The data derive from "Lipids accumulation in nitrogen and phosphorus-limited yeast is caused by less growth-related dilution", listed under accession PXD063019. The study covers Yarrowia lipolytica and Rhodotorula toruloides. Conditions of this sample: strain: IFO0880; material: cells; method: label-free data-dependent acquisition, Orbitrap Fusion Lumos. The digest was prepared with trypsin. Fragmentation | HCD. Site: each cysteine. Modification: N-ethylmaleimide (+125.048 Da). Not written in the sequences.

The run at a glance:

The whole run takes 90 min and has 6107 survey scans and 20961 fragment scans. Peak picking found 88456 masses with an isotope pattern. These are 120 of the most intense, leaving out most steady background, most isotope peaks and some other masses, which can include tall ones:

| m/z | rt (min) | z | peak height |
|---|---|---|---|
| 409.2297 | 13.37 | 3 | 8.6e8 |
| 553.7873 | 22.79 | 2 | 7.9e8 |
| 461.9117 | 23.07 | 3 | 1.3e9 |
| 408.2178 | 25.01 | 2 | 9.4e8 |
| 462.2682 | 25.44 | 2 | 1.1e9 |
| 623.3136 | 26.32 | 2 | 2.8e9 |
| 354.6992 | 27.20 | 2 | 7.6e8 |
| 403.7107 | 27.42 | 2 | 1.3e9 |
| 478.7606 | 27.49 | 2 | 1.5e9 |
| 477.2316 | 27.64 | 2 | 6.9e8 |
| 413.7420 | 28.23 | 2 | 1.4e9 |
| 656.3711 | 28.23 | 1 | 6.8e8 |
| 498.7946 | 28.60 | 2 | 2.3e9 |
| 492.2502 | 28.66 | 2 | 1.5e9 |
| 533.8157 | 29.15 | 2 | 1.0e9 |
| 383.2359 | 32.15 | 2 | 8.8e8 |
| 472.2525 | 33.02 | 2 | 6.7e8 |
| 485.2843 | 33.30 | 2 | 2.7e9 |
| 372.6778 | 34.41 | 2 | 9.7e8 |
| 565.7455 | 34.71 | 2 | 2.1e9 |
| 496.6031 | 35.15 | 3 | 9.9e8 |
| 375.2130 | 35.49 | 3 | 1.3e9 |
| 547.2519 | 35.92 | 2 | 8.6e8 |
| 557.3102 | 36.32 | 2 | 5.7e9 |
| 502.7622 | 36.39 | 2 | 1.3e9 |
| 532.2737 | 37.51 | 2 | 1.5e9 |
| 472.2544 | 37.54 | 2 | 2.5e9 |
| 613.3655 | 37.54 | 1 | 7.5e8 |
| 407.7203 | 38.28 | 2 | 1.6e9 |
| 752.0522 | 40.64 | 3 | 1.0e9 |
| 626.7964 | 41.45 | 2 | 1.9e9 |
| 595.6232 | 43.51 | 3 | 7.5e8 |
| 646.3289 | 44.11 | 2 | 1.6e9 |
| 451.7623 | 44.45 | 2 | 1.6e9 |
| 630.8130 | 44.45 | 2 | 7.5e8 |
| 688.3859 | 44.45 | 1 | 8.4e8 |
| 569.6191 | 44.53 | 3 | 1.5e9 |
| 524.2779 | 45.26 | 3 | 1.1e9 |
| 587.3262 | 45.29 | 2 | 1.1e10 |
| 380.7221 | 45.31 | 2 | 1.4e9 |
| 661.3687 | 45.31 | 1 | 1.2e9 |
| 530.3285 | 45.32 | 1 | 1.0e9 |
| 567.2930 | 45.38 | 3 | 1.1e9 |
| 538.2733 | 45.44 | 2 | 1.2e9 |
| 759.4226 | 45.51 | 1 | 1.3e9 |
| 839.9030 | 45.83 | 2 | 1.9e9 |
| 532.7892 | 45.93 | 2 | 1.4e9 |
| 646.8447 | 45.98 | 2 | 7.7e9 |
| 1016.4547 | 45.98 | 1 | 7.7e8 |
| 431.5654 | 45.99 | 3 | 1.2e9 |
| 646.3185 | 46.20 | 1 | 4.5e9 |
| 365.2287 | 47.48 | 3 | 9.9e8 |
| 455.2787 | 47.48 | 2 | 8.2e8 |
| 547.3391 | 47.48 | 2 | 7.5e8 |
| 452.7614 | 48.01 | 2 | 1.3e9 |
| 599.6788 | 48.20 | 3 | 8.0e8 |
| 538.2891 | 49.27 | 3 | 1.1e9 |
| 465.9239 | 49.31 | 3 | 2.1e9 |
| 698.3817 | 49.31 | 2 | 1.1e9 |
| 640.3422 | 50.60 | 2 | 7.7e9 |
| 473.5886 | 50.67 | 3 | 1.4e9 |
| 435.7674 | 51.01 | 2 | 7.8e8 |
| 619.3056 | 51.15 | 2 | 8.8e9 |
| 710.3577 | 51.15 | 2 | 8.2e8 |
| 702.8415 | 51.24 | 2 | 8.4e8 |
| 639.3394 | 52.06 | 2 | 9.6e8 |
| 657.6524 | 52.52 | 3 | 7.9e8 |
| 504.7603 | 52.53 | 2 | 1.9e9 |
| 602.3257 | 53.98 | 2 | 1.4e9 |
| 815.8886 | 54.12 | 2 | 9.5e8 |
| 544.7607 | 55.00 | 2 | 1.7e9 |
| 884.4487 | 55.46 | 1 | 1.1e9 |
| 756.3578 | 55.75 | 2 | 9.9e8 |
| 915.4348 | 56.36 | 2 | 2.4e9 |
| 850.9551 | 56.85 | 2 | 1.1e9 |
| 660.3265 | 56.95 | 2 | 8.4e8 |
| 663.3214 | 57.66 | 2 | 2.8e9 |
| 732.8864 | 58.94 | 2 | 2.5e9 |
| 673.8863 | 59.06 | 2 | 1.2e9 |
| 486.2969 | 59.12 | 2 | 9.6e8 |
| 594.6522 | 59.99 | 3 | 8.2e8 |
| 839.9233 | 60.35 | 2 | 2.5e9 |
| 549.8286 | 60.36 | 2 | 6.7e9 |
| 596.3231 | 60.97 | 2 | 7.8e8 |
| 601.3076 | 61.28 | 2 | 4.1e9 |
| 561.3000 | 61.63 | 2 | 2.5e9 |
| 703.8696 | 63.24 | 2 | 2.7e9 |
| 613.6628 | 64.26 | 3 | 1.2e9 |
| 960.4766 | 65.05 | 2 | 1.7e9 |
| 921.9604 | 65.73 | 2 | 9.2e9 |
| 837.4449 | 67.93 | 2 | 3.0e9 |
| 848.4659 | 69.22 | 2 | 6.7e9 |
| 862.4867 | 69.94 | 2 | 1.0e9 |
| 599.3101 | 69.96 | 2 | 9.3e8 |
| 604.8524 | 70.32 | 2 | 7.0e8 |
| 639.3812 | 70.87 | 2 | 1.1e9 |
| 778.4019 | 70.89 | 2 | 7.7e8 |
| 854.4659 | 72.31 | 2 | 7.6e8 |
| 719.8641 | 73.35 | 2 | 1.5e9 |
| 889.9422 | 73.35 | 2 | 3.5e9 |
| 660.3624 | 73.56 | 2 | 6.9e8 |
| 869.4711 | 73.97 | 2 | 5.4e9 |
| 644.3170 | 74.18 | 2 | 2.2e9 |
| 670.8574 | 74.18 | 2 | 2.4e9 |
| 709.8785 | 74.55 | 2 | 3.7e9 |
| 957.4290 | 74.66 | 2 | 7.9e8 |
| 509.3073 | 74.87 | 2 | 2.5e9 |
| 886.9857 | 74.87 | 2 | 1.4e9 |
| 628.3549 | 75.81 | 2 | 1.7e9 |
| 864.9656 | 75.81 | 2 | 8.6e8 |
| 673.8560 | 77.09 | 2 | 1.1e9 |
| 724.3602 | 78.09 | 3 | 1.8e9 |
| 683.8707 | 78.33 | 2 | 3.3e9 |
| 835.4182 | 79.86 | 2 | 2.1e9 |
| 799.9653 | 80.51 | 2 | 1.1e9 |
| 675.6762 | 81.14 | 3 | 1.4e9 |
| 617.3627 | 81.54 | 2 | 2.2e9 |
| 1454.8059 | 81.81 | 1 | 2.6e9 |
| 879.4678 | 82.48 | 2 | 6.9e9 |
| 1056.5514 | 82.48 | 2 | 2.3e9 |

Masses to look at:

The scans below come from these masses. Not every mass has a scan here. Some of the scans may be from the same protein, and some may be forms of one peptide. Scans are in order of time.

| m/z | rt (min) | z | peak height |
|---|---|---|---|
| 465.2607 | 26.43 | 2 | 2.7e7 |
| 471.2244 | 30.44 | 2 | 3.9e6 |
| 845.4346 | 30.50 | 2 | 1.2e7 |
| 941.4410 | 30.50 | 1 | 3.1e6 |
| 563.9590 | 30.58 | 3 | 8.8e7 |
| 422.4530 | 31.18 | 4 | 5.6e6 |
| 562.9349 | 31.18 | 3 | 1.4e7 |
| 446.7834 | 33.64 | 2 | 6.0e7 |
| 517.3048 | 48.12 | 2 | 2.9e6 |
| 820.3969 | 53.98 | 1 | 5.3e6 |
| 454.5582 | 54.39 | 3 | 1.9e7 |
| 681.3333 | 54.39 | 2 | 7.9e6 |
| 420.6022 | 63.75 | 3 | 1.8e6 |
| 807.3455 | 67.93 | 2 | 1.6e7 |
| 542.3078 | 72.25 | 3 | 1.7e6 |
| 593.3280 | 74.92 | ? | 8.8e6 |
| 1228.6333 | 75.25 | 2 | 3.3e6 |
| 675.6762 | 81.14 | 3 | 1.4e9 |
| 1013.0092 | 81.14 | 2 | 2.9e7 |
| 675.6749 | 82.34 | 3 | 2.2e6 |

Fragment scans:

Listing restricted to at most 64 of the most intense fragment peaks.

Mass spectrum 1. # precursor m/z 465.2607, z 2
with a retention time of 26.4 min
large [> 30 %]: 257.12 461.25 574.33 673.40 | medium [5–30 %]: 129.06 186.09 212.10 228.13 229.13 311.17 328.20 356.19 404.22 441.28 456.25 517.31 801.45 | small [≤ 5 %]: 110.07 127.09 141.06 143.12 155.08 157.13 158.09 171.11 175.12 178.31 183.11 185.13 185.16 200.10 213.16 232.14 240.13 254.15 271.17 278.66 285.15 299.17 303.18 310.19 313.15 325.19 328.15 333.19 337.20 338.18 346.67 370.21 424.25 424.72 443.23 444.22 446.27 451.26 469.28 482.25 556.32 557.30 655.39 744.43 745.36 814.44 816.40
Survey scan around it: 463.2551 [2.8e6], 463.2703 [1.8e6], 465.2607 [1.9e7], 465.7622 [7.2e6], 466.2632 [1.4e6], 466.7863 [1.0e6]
Potential peptides:
1. GAGAVIGTAGR - 0.99
From: Threonine/serine exporter-like N-terminal domain-containing protein (AAT19DRAFT_8591, A0A2T0AHQ1)
Peak labels:
* 175.12 = y1
* 232.14 = y2
* 303.18 = y3
* 404.22 = y4
* 461.25 = y5
* 574.33 = y6
* 673.40 = y7
* 337.20 = y7++
* 744.43 = y8
* 801.45 = y9
* 129.06 = b2
* 186.09 = b3
* 257.12 = b4
* 356.19 = b5
* 469.28 = b6
* 443.23 = y5-H2O
* 444.22 = y5-NH3
* 556.32 = y6-H2O
* 557.30 = y6-NH3
* 278.66 = y6-H2O++
* 655.39 = y7-H2O
* 328.20 = y7-H2O++
* 338.18 = b5-H2O
* 451.26 = b6-H2O
* 158.09 = a3
* 229.13 = a4
* 441.28 = a6
* 456.25 = prec-H2O++
* 143.12 = int(AV-CO)
* 171.11 = int(AV)
* 185.16 = int(VI-CO)
* 200.10 = int(AGA)
* 213.16 = int(VI)
* 228.13 = int(GAV)
* 299.17 = int(AGAV)

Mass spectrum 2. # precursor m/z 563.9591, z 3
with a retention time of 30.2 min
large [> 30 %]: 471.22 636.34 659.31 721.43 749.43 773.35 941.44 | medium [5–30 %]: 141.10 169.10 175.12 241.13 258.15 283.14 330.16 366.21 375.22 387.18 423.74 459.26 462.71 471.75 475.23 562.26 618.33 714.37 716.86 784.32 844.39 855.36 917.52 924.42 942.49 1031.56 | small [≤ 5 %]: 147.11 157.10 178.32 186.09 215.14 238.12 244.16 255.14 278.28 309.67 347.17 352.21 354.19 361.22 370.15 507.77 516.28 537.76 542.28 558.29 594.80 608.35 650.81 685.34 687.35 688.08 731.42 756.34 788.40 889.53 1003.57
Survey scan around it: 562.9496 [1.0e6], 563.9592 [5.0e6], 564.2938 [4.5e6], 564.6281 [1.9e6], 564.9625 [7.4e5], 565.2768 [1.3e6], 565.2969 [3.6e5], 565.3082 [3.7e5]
Potential peptides:
1. TRPPPSLPANPSQGDR - 0.99
From: BY PROTMAP: gi|342321232|gb|EGU13166.1| ADP/ATP carrier receptor [Rhodotorula glutinis ATCC 204091] (FGENESH: predicted gene_9.508, A0A0K3CQ54)
Peak labels:
* 175.12 = y1
* 347.17 = y3
* 475.23 = y4
* 238.12 = y4++
* 562.26 = y5
* 659.31 = y6
* 330.16 = y6++
* 773.35 = y7
* 387.18 = y7++
* 844.39 = y8
* 941.44 = y9
* 471.22 = y9++
* 716.86 = y14++
* 258.15 = b2
* 636.34 = b6
* 749.43 = b7
* 375.22 = b7++
* 423.74 = b8++
* 917.52 = b9
* 459.26 = b9++
* 1031.56 = b10
* 516.28 = b10++
* 756.34 = y7-NH3
* 924.42 = y9-NH3
* 462.71 = y9-NH3++
* 241.13 = b2-NH3
* 618.33 = b6-H2O
* 309.67 = b6-H2O++
* 731.42 = b7-H2O
* 366.21 = b7-H2O++
* 507.77 = b10-NH3++
* 608.35 = a6
* 721.43 = a7
* 1003.57 = a10
* 558.29 = prec-NH3+++
* 141.10 = int(PA-CO)
* 169.10 = int(PA)
* 186.09 = int(AN)
* 283.14 = int(PAN)

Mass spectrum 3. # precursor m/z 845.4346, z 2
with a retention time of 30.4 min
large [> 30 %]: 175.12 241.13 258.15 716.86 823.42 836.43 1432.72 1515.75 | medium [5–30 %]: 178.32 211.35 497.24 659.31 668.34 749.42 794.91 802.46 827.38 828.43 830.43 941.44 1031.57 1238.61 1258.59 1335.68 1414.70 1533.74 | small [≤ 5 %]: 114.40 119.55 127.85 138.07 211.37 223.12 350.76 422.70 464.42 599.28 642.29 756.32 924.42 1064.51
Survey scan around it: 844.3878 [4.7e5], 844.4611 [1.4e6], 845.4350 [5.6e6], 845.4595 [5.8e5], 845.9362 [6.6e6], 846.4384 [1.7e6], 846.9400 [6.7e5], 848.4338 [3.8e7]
Same neutral mass as scan 2, at another charge and at about the same time. Shared peaks include that scan's b2, b7, b10, y1, y6, y9 and y14++.
Potential peptides:
1. TRPPPSLPANPSQGDR - 0.99
From: BY PROTMAP: gi|342321232|gb|EGU13166.1| ADP/ATP carrier receptor [Rhodotorula glutinis ATCC 204091] (FGENESH: predicted gene_9.508, A0A0K3CQ54)
Peak labels:
* 175.12 = y1
* 659.31 = y6
* 422.70 = y8++
* 941.44 = y9
* 1238.61 = y12
* 1335.68 = y13
* 668.34 = y13++
* 1432.72 = y14
* 716.86 = y14++
* 794.91 = y15++
* 258.15 = b2
* 749.42 = b7
* 1031.57 = b10
* 1515.75 = b15
* 642.29 = y6-NH3
* 756.32 = y7-NH3
* 924.42 = y9-NH3
* 1414.70 = y14-H2O
* 241.13 = b2-NH3
* 836.43 = prec-H2O++

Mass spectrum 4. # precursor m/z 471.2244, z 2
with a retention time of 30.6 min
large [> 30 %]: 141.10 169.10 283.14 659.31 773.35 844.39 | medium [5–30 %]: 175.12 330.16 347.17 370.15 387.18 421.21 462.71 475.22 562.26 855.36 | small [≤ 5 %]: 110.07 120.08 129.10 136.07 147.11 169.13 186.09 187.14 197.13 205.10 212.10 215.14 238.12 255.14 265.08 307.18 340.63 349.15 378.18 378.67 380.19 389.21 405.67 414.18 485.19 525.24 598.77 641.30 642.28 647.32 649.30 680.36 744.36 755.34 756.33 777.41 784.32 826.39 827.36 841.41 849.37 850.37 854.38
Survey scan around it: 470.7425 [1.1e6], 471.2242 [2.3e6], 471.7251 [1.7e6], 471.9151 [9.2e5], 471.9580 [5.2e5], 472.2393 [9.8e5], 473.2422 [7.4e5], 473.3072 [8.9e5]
Against scan 3, this peptide measures about 748.42 Da lighter. The peaks in common include scan 3's y1 and y6. Shifted by that mass: scan 3's b10 to 283.14 (b3 here).
Potential peptides:
1. PANPSQGDR - 0.99
From: BY PROTMAP: gi|342321232|gb|EGU13166.1| ADP/ATP carrier receptor [Rhodotorula glutinis ATCC 204091] (FGENESH: predicted gene_9.508, A0A0K3CQ54)
Peak labels:
* 175.12 = y1
* 347.17 = y3
* 475.22 = y4
* 238.12 = y4++
* 562.26 = y5
* 659.31 = y6
* 330.16 = y6++
* 773.35 = y7
* 387.18 = y7++
* 844.39 = y8
* 169.10 = b2
* 283.14 = b3
* 380.19 = b4
* 641.30 = y6-H2O
* 642.28 = y6-NH3
* 755.34 = y7-H2O
* 756.33 = y7-NH3
* 378.18 = y7-H2O++
* 378.67 = y7-NH3++
* 827.36 = y8-NH3
* 414.18 = y8-NH3++
* 141.10 = a2
* 255.14 = a3
* 462.71 = prec-NH3++
* 186.09 = int(AN)
* 212.10 = int(NP)
* 485.19 = int(PSQGD)

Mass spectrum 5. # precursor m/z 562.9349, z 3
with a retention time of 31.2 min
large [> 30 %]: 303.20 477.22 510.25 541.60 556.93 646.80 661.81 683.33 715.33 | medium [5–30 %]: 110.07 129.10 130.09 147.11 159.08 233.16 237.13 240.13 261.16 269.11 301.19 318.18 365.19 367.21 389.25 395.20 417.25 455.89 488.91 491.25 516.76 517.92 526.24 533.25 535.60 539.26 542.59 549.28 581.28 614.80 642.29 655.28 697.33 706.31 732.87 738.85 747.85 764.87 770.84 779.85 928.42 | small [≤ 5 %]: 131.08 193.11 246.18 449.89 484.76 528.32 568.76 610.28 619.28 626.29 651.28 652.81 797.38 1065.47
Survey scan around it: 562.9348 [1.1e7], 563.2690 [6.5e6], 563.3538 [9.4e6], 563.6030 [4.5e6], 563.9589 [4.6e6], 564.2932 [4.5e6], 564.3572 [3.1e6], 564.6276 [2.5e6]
Potential peptides:
1. ASVHMELGRPEDAM(+15.99)K - 0.99
From: BY PROTMAP: gi|342321232|gb|EGU13166.1| ADP/ATP carrier receptor [Rhodotorula glutinis ATCC 204091] (FGENESH: predicted gene_9.508, A0A0K3CQ54)
Peak labels:
* 147.11 = y1
* 365.19 = y3
* 706.31 = y6
* 516.76 = y9++
* 581.28 = y10++
* 646.80 = y11++
* 715.33 = y12++
* 477.22 = y12+++
* 764.87 = y13++
* 510.25 = y13+++
* 539.26 = y14+++
* 159.08 = b2
* 395.20 = b4
* 526.24 = b5
* 655.28 = b6
* 491.25 = b9++
* 661.81 = b12++
* 697.33 = b13++
* 770.84 = b14++
* 129.10 = y1-H2O
* 130.09 = y1-NH3
* 301.19 = y3-CH4SO
* 484.76 = y9-CH4SO++
* 549.28 = y10-CH4SO++
* 614.80 = y11-CH4SO++
* 683.33 = y12-CH4SO++
* 732.87 = y13-CH4SO++
* 240.13 = b3-H2O
* 652.81 = b12-H2O++
* 131.08 = a2
* 367.21 = a4
* 541.60 = prec-CH4SO+++
* 556.93 = prec-H2O+++
* 110.07 = immonium H

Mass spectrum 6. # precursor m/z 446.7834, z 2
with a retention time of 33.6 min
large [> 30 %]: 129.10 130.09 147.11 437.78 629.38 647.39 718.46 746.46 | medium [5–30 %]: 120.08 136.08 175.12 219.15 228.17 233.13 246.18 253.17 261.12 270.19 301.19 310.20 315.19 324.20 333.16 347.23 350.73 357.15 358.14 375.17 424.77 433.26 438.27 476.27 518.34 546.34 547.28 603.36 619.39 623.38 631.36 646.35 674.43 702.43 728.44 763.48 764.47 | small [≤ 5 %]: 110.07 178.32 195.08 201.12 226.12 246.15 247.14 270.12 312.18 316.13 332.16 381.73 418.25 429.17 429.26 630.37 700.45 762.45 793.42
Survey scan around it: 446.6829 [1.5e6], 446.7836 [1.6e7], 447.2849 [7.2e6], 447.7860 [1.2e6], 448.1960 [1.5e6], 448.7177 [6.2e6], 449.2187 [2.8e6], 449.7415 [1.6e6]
Potential peptides:
1. LRYLTVK - 0.98
From: 60S ribosomal protein l34 (FGENESH: predicted gene_1.465, A0A061AUV7)
Peak labels:
* 147.11 = y1
* 246.18 = y2
* 347.23 = y3
* 623.38 = y5
* 270.19 = b2
* 433.26 = b3
* 546.34 = b4
* 647.39 = b5
* 324.20 = b5++
* 746.46 = b6
* 129.10 = y1-H2O
* 130.09 = y1-NH3
* 228.17 = y2-H2O
* 762.45 = y6-NH3
* 381.73 = y6-NH3++
* 253.17 = b2-NH3
* 629.38 = b5-H2O
* 315.19 = b5-H2O++
* 728.44 = b6-H2O
* 518.34 = a4
* 619.39 = a5
* 718.46 = a6
* 437.78 = prec-H2O++
* 438.27 = prec-NH3++
* 201.12 = int(TV)
* 136.08 = immonium Y

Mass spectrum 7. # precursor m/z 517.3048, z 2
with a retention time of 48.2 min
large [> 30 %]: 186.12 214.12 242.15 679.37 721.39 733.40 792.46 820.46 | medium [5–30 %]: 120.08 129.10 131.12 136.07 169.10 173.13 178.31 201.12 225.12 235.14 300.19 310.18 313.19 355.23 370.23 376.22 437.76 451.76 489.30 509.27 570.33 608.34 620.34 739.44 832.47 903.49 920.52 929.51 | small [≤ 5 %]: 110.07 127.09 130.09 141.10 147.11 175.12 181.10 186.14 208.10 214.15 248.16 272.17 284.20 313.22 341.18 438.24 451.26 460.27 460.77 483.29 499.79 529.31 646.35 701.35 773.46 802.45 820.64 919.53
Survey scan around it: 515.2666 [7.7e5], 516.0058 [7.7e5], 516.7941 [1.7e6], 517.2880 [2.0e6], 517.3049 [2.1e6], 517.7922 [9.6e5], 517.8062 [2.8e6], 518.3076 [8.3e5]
Potential peptides:
1. IQLAVAQYK - 0.99
From: BY PROTMAP: gi|342321232|gb|EGU13166.1| ADP/ATP carrier receptor [Rhodotorula glutinis ATCC 204091] (FGENESH: predicted gene_9.508, A0A0K3CQ54)
Peak labels:
* 147.11 = y1
* 310.18 = y2
* 438.24 = y3
* 509.27 = y4
* 608.34 = y5
* 679.37 = y6
* 792.46 = y7
* 920.52 = y8
* 460.77 = y8++
* 242.15 = b2
* 355.23 = b3
* 129.10 = y1-H2O
* 130.09 = y1-NH3
* 903.49 = y8-NH3
* 225.12 = b2-NH3
* 214.15 = a2
* 284.20 = int(LAV)
* 313.19 = int(QLA)
* 136.07 = immonium Y

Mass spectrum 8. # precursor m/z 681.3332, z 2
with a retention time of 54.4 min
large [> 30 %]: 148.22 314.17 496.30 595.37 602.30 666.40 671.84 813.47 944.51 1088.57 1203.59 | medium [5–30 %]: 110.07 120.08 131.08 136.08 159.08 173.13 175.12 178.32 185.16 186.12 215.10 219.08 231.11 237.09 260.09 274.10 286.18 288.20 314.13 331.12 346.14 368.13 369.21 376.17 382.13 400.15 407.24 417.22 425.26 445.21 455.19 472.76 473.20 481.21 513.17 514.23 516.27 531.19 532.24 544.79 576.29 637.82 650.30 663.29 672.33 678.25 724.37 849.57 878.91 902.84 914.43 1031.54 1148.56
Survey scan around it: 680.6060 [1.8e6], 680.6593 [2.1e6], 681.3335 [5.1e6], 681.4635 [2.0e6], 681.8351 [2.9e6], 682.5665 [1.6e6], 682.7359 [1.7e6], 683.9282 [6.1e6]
Potential peptides:
1. SADGSMFAVAHLR - 0.99
From: WD40-repeat-containing domain protein (AAT19DRAFT_14438, A0A2T0ABP8)
Peak labels:
* 175.12 = y1
* 288.20 = y2
* 425.26 = y3
* 496.30 = y4
* 595.37 = y5
* 666.40 = y6
* 813.47 = y7
* 407.24 = y7++
* 944.51 = y8
* 472.76 = y8++
* 1031.54 = y9
* 516.27 = y9++
* 1088.57 = y10
* 544.79 = y10++
* 1203.59 = y11
* 602.30 = y11++
* 637.82 = y12++
* 159.08 = b2
* 274.10 = b3
* 331.12 = b4
* 400.15 = b5-H2O
* 531.19 = b6-H2O
* 678.25 = b7-H2O
* 131.08 = a2
* 672.33 = prec-H2O++
* 219.08 = int(SM)
* 260.09 = int(DGS)
* 110.07 = immonium H
* 120.08 = immonium F

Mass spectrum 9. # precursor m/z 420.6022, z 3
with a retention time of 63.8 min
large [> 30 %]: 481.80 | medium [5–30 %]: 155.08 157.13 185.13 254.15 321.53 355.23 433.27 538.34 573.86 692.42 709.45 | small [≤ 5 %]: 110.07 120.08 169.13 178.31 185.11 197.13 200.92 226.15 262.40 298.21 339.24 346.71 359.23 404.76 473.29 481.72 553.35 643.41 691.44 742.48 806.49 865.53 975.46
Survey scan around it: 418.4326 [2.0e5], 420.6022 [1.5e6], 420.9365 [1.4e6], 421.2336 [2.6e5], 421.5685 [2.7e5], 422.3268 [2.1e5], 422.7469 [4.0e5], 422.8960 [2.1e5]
Potential peptides:
1. IALPGVPALRPR - 0.99
From: 60S ribosomal protein l34 (FGENESH: predicted gene_1.465, A0A061AUV7)
Peak labels:
* 709.45 = y6
* 355.23 = y6++
* 404.76 = y7++
* 865.53 = y8
* 433.27 = y8++
* 481.80 = y9++
* 321.53 = y9+++
* 538.34 = y10++
* 359.23 = y10+++
* 573.86 = y11++
* 185.13 = b2
* 298.21 = b3
* 692.42 = y6-NH3
* 346.71 = y6-NH3++
* 473.29 = y9-NH3++
* 157.13 = a2
* 155.08 = int(PG)
* 169.13 = int(VP-CO)
* 197.13 = int(VP)
* 254.15 = int(PGV)

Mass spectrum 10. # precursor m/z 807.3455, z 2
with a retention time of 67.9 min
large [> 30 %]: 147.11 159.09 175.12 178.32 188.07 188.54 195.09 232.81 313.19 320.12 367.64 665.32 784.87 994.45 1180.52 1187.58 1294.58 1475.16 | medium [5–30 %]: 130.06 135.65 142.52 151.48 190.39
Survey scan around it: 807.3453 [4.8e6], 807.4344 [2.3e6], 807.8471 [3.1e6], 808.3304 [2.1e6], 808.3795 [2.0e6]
Potential peptides: no peptide assigned

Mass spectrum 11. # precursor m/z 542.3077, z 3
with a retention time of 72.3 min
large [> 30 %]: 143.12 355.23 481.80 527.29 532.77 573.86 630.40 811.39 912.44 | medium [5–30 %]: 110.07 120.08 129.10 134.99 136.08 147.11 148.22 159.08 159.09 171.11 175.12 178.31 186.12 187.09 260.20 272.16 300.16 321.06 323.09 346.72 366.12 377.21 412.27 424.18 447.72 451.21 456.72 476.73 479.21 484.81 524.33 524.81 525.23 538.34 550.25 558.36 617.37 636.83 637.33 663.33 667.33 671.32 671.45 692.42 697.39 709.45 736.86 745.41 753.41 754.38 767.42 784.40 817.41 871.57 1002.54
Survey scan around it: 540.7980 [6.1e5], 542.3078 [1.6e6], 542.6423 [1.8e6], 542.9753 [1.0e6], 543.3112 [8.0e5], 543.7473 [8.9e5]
Against scan 9, this peptide measures about 365.12 Da heavier. The peaks in common include scan 9's y6, y6++, y9++, y10++ and y11++. Shifted by that mass: that scan's b2 to 550.25 (b4 here), b3 to 663.33 (b5 here).
Potential peptides:
1. CHIALPGVPALRPR - 0.99
From: 60S ribosomal protein l34 (FGENESH: predicted gene_1.465, A0A061AUV7)
Peak labels:
* 175.12 = y1
* 709.45 = y6
* 355.23 = y6++
* 481.80 = y9++
* 538.34 = y10++
* 573.86 = y11++
* 630.40 = y12++
* 366.12 = b2
* 479.21 = b3
* 550.25 = b4
* 663.33 = b5
* 817.41 = b7
* 524.33 = y4-NH3
* 692.42 = y6-NH3
* 346.72 = y6-NH3++
* 451.21 = a3
* 110.07 = immonium H

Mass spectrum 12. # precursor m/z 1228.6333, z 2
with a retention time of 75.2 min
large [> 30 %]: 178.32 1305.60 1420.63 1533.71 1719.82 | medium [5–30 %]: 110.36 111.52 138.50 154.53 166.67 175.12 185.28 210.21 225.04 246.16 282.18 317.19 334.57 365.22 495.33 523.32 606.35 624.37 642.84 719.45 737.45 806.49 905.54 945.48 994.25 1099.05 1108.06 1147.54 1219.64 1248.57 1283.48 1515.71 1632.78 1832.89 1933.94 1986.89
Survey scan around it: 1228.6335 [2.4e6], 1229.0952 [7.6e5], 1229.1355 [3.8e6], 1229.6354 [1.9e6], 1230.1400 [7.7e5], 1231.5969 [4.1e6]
Potential peptides:
1. LGAPIATLSVLDGTSDSGEQQVAAR - 0.99
From: WD40-repeat-containing domain protein (AAT19DRAFT_14438, A0A2T0ABP8)
Peak labels:
* 175.12 = y1
* 246.16 = y2
* 317.19 = y3
* 945.48 = y9
* 1147.54 = y11
* 1248.57 = y12
* 1305.60 = y13
* 1420.63 = y14
* 1533.71 = y15
* 1632.78 = y16
* 1719.82 = y17
* 1832.89 = y18
* 1933.94 = y19
* 1108.06 = y22++
* 523.32 = b6
* 624.37 = b7
* 737.45 = b8
* 1515.71 = y15-H2O
* 1099.05 = y22-H2O++
* 606.35 = b7-H2O
* 719.45 = b8-H2O
* 806.49 = b9-H2O
* 905.54 = b10-H2O
* 495.33 = a6
* 1219.64 = prec-H2O++
* 282.18 = int(API)

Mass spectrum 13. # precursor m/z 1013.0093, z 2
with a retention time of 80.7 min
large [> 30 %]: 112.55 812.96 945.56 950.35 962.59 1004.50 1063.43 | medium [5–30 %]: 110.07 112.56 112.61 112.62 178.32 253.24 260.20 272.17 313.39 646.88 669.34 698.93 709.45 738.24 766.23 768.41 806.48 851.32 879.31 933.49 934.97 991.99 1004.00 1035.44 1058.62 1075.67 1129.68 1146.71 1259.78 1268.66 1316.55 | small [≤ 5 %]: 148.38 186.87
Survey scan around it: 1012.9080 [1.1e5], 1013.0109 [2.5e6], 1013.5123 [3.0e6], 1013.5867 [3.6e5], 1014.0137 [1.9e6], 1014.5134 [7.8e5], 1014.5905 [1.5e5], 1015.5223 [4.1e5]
Relative to scan 11, the neutral mass is about 400.10 Da heavier. Shared peaks include scan 11's y6. Shifted by that mass: scan 11's b2 to 766.23 (b5 here), b3 to 879.31 (b6 here), b4 to 950.35 (b7 here), b5 to 1063.43 (b8 here).
Potential peptides:
1. CGDCHIALPGVPALRPR - 0.99
From: 60S ribosomal protein l34 (FGENESH: predicted gene_1.465, A0A061AUV7)
Peak labels:
* 272.17 = y2
* 709.45 = y6
* 962.59 = y9
* 1075.67 = y10
* 1146.71 = y11
* 1259.78 = y12
* 698.93 = y13++
* 812.96 = y14++
* 766.23 = b5
* 879.31 = b6
* 950.35 = b7
* 1063.43 = b8
* 1316.55 = b11
* 945.56 = y9-NH3
* 1129.68 = y11-NH3
* 851.32 = a6
* 1035.44 = a8
* 1004.00 = prec-H2O++
* 1004.50 = prec-NH3++
* 110.07 = immonium H

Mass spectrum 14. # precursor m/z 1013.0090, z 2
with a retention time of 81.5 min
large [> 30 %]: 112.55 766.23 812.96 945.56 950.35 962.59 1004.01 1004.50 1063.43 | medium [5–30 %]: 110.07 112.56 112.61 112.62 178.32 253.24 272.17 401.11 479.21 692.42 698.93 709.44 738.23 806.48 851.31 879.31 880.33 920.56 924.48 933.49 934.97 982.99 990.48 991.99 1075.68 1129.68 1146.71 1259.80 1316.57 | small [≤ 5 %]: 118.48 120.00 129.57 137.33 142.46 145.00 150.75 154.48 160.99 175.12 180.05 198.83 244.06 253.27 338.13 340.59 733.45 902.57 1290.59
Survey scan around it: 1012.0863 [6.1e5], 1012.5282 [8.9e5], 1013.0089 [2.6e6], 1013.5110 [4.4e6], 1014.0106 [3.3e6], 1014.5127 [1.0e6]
Same precursor as scan 13. Shared peaks include scan 13's y2, y6, y9, y10, y11, y12, y13++ and y14++.
Potential peptides:
1. CGDCHIALPGVPALRPR - 0.99
From: 60S ribosomal protein l34 (FGENESH: predicted gene_1.465, A0A061AUV7)
Peak labels:
* 175.12 = y1
* 272.17 = y2
* 709.44 = y6
* 962.59 = y9
* 1075.68 = y10
* 1146.71 = y11
* 1259.80 = y12
* 698.93 = y13++
* 812.96 = y14++
* 401.11 = b3
* 766.23 = b5
* 879.31 = b6
* 950.35 = b7
* 1063.43 = b8
* 1316.57 = b11
* 692.42 = y6-NH3
* 945.56 = y9-NH3
* 1129.68 = y11-NH3
* 738.23 = a5
* 851.31 = a6
* 1004.01 = prec-H2O++
* 1004.50 = prec-NH3++
* 479.21 = int(CHI)
* 110.07 = immonium H

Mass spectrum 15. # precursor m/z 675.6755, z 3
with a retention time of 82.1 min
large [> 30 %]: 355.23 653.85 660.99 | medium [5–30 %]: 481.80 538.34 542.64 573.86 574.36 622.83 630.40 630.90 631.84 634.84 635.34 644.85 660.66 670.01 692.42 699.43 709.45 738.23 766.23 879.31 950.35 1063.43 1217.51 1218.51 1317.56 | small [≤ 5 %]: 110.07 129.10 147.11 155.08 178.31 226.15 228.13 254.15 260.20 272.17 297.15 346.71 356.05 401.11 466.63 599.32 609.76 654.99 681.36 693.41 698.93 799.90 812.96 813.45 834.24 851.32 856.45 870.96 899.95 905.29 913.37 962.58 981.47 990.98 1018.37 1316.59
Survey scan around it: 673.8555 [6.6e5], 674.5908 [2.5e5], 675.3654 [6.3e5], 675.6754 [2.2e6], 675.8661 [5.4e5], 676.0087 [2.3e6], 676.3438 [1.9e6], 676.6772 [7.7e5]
Same neutral mass as scan 13, at another charge. Shared peaks include that scan's b6, b7, b8, y2, y6, y9, y13++ and y14++.
Potential peptides:
1. CGDCHIALPGVPALRPR - 0.99
From: 60S ribosomal protein l34 (FGENESH: predicted gene_1.465, A0A061AUV7)
Peak labels:
* 272.17 = y2
* 709.45 = y6
* 355.23 = y6++
* 962.58 = y9
* 481.80 = y9++
* 538.34 = y10++
* 573.86 = y11++
* 630.40 = y12++
* 698.93 = y13++
* 812.96 = y14++
* 401.11 = b3
* 766.23 = b5
* 879.31 = b6
* 950.35 = b7
* 1063.43 = b8
* 1217.51 = b10
* 692.42 = y6-NH3
* 346.71 = y6-NH3++
* 738.23 = a5
* 851.32 = a6
* 254.15 = int(PGV)
* 110.07 = immonium H
* 574.36 = y11++ isotope
* 699.43 = y13++ isotope
* 1218.51 = b10 isotope

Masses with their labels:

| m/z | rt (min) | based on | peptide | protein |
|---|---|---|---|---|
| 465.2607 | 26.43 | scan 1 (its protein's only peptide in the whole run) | GAGAVIGTAGR | Threonine/serine exporter-like N-terminal domain-containing protein (A0A2T0AHQ1) (rests on one peptide) |
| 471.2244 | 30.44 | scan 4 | PANPSQGDR | BY PROTMAP: gi|342321232|gb|EGU13166.1| ADP/ATP carrier receptor [Rhodotorula glutinis ATCC 204091] (A0A0K3CQ54) |
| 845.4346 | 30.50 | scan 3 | TRPPPSLPANPSQGDR | BY PROTMAP: gi|342321232|gb|EGU13166.1| ADP/ATP carrier receptor [Rhodotorula glutinis ATCC 204091] (A0A0K3CQ54) |
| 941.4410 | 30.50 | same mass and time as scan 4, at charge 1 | PANPSQGDR | BY PROTMAP: gi|342321232|gb|EGU13166.1| ADP/ATP carrier receptor [Rhodotorula glutinis ATCC 204091] (A0A0K3CQ54) |
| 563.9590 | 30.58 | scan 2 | TRPPPSLPANPSQGDR | BY PROTMAP: gi|342321232|gb|EGU13166.1| ADP/ATP carrier receptor [Rhodotorula glutinis ATCC 204091] (A0A0K3CQ54) |
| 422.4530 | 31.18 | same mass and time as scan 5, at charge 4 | ASVHMELGRPEDAM(+15.99)K | BY PROTMAP: gi|342321232|gb|EGU13166.1| ADP/ATP carrier receptor [Rhodotorula glutinis ATCC 204091] (A0A0K3CQ54) |
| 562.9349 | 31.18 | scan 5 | ASVHMELGRPEDAM(+15.99)K | BY PROTMAP: gi|342321232|gb|EGU13166.1| ADP/ATP carrier receptor [Rhodotorula glutinis ATCC 204091] (A0A0K3CQ54) |
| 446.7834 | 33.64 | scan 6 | LRYLTVK | 60S ribosomal protein l34 (A0A061AUV7) |
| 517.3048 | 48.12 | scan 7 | IQLAVAQYK | BY PROTMAP: gi|342321232|gb|EGU13166.1| ADP/ATP carrier receptor [Rhodotorula glutinis ATCC 204091] (A0A0K3CQ54) |
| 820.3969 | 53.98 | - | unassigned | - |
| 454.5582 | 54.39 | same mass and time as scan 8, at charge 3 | SADGSMFAVAHLR | WD40-repeat-containing domain protein (A0A2T0ABP8) |
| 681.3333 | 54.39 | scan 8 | SADGSMFAVAHLR | WD40-repeat-containing domain protein (A0A2T0ABP8) |
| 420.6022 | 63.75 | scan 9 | IALPGVPALRPR | 60S ribosomal protein l34 (A0A061AUV7) |
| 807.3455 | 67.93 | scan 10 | unassigned | - |
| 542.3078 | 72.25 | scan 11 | CHIALPGVPALRPR | 60S ribosomal protein l34 (A0A061AUV7) |
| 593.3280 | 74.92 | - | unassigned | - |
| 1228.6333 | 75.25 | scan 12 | LGAPIATLSVLDGTSDSGEQQVAAR | WD40-repeat-containing domain protein (A0A2T0ABP8) |
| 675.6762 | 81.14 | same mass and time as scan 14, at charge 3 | CGDCHIALPGVPALRPR | 60S ribosomal protein l34 (A0A061AUV7) |
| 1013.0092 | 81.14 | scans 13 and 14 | CGDCHIALPGVPALRPR | 60S ribosomal protein l34 (A0A061AUV7) |
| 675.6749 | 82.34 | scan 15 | CGDCHIALPGVPALRPR | 60S ribosomal protein l34 (A0A061AUV7) |

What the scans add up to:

- Scans 2, 3, 4, 5 and 7: 4 peptides of BY PROTMAP: gi|342321232|gb|EGU13166.1| ADP/ATP carrier receptor [Rhodotorula glutinis ATCC 204091] (FGENESH: predicted gene_9.508, A0A0K3CQ54). These scans cover residues 266-281, 358-372 and 423-431 of its 837 residues.
- Scans 6, 9, 11, 13, 14 and 15: 4 peptides of 60S ribosomal protein l34 (FGENESH: predicted gene_1.465, A0A061AUV7). These scans cover residues 30-36 and 44-60 of its 115 residues.
- Scans 8 and 12: 2 peptides of WD40-repeat-containing domain protein (AAT19DRAFT_14438, A0A2T0ABP8). These scans cover residues 407-431 and 642-654 of its 949 residues.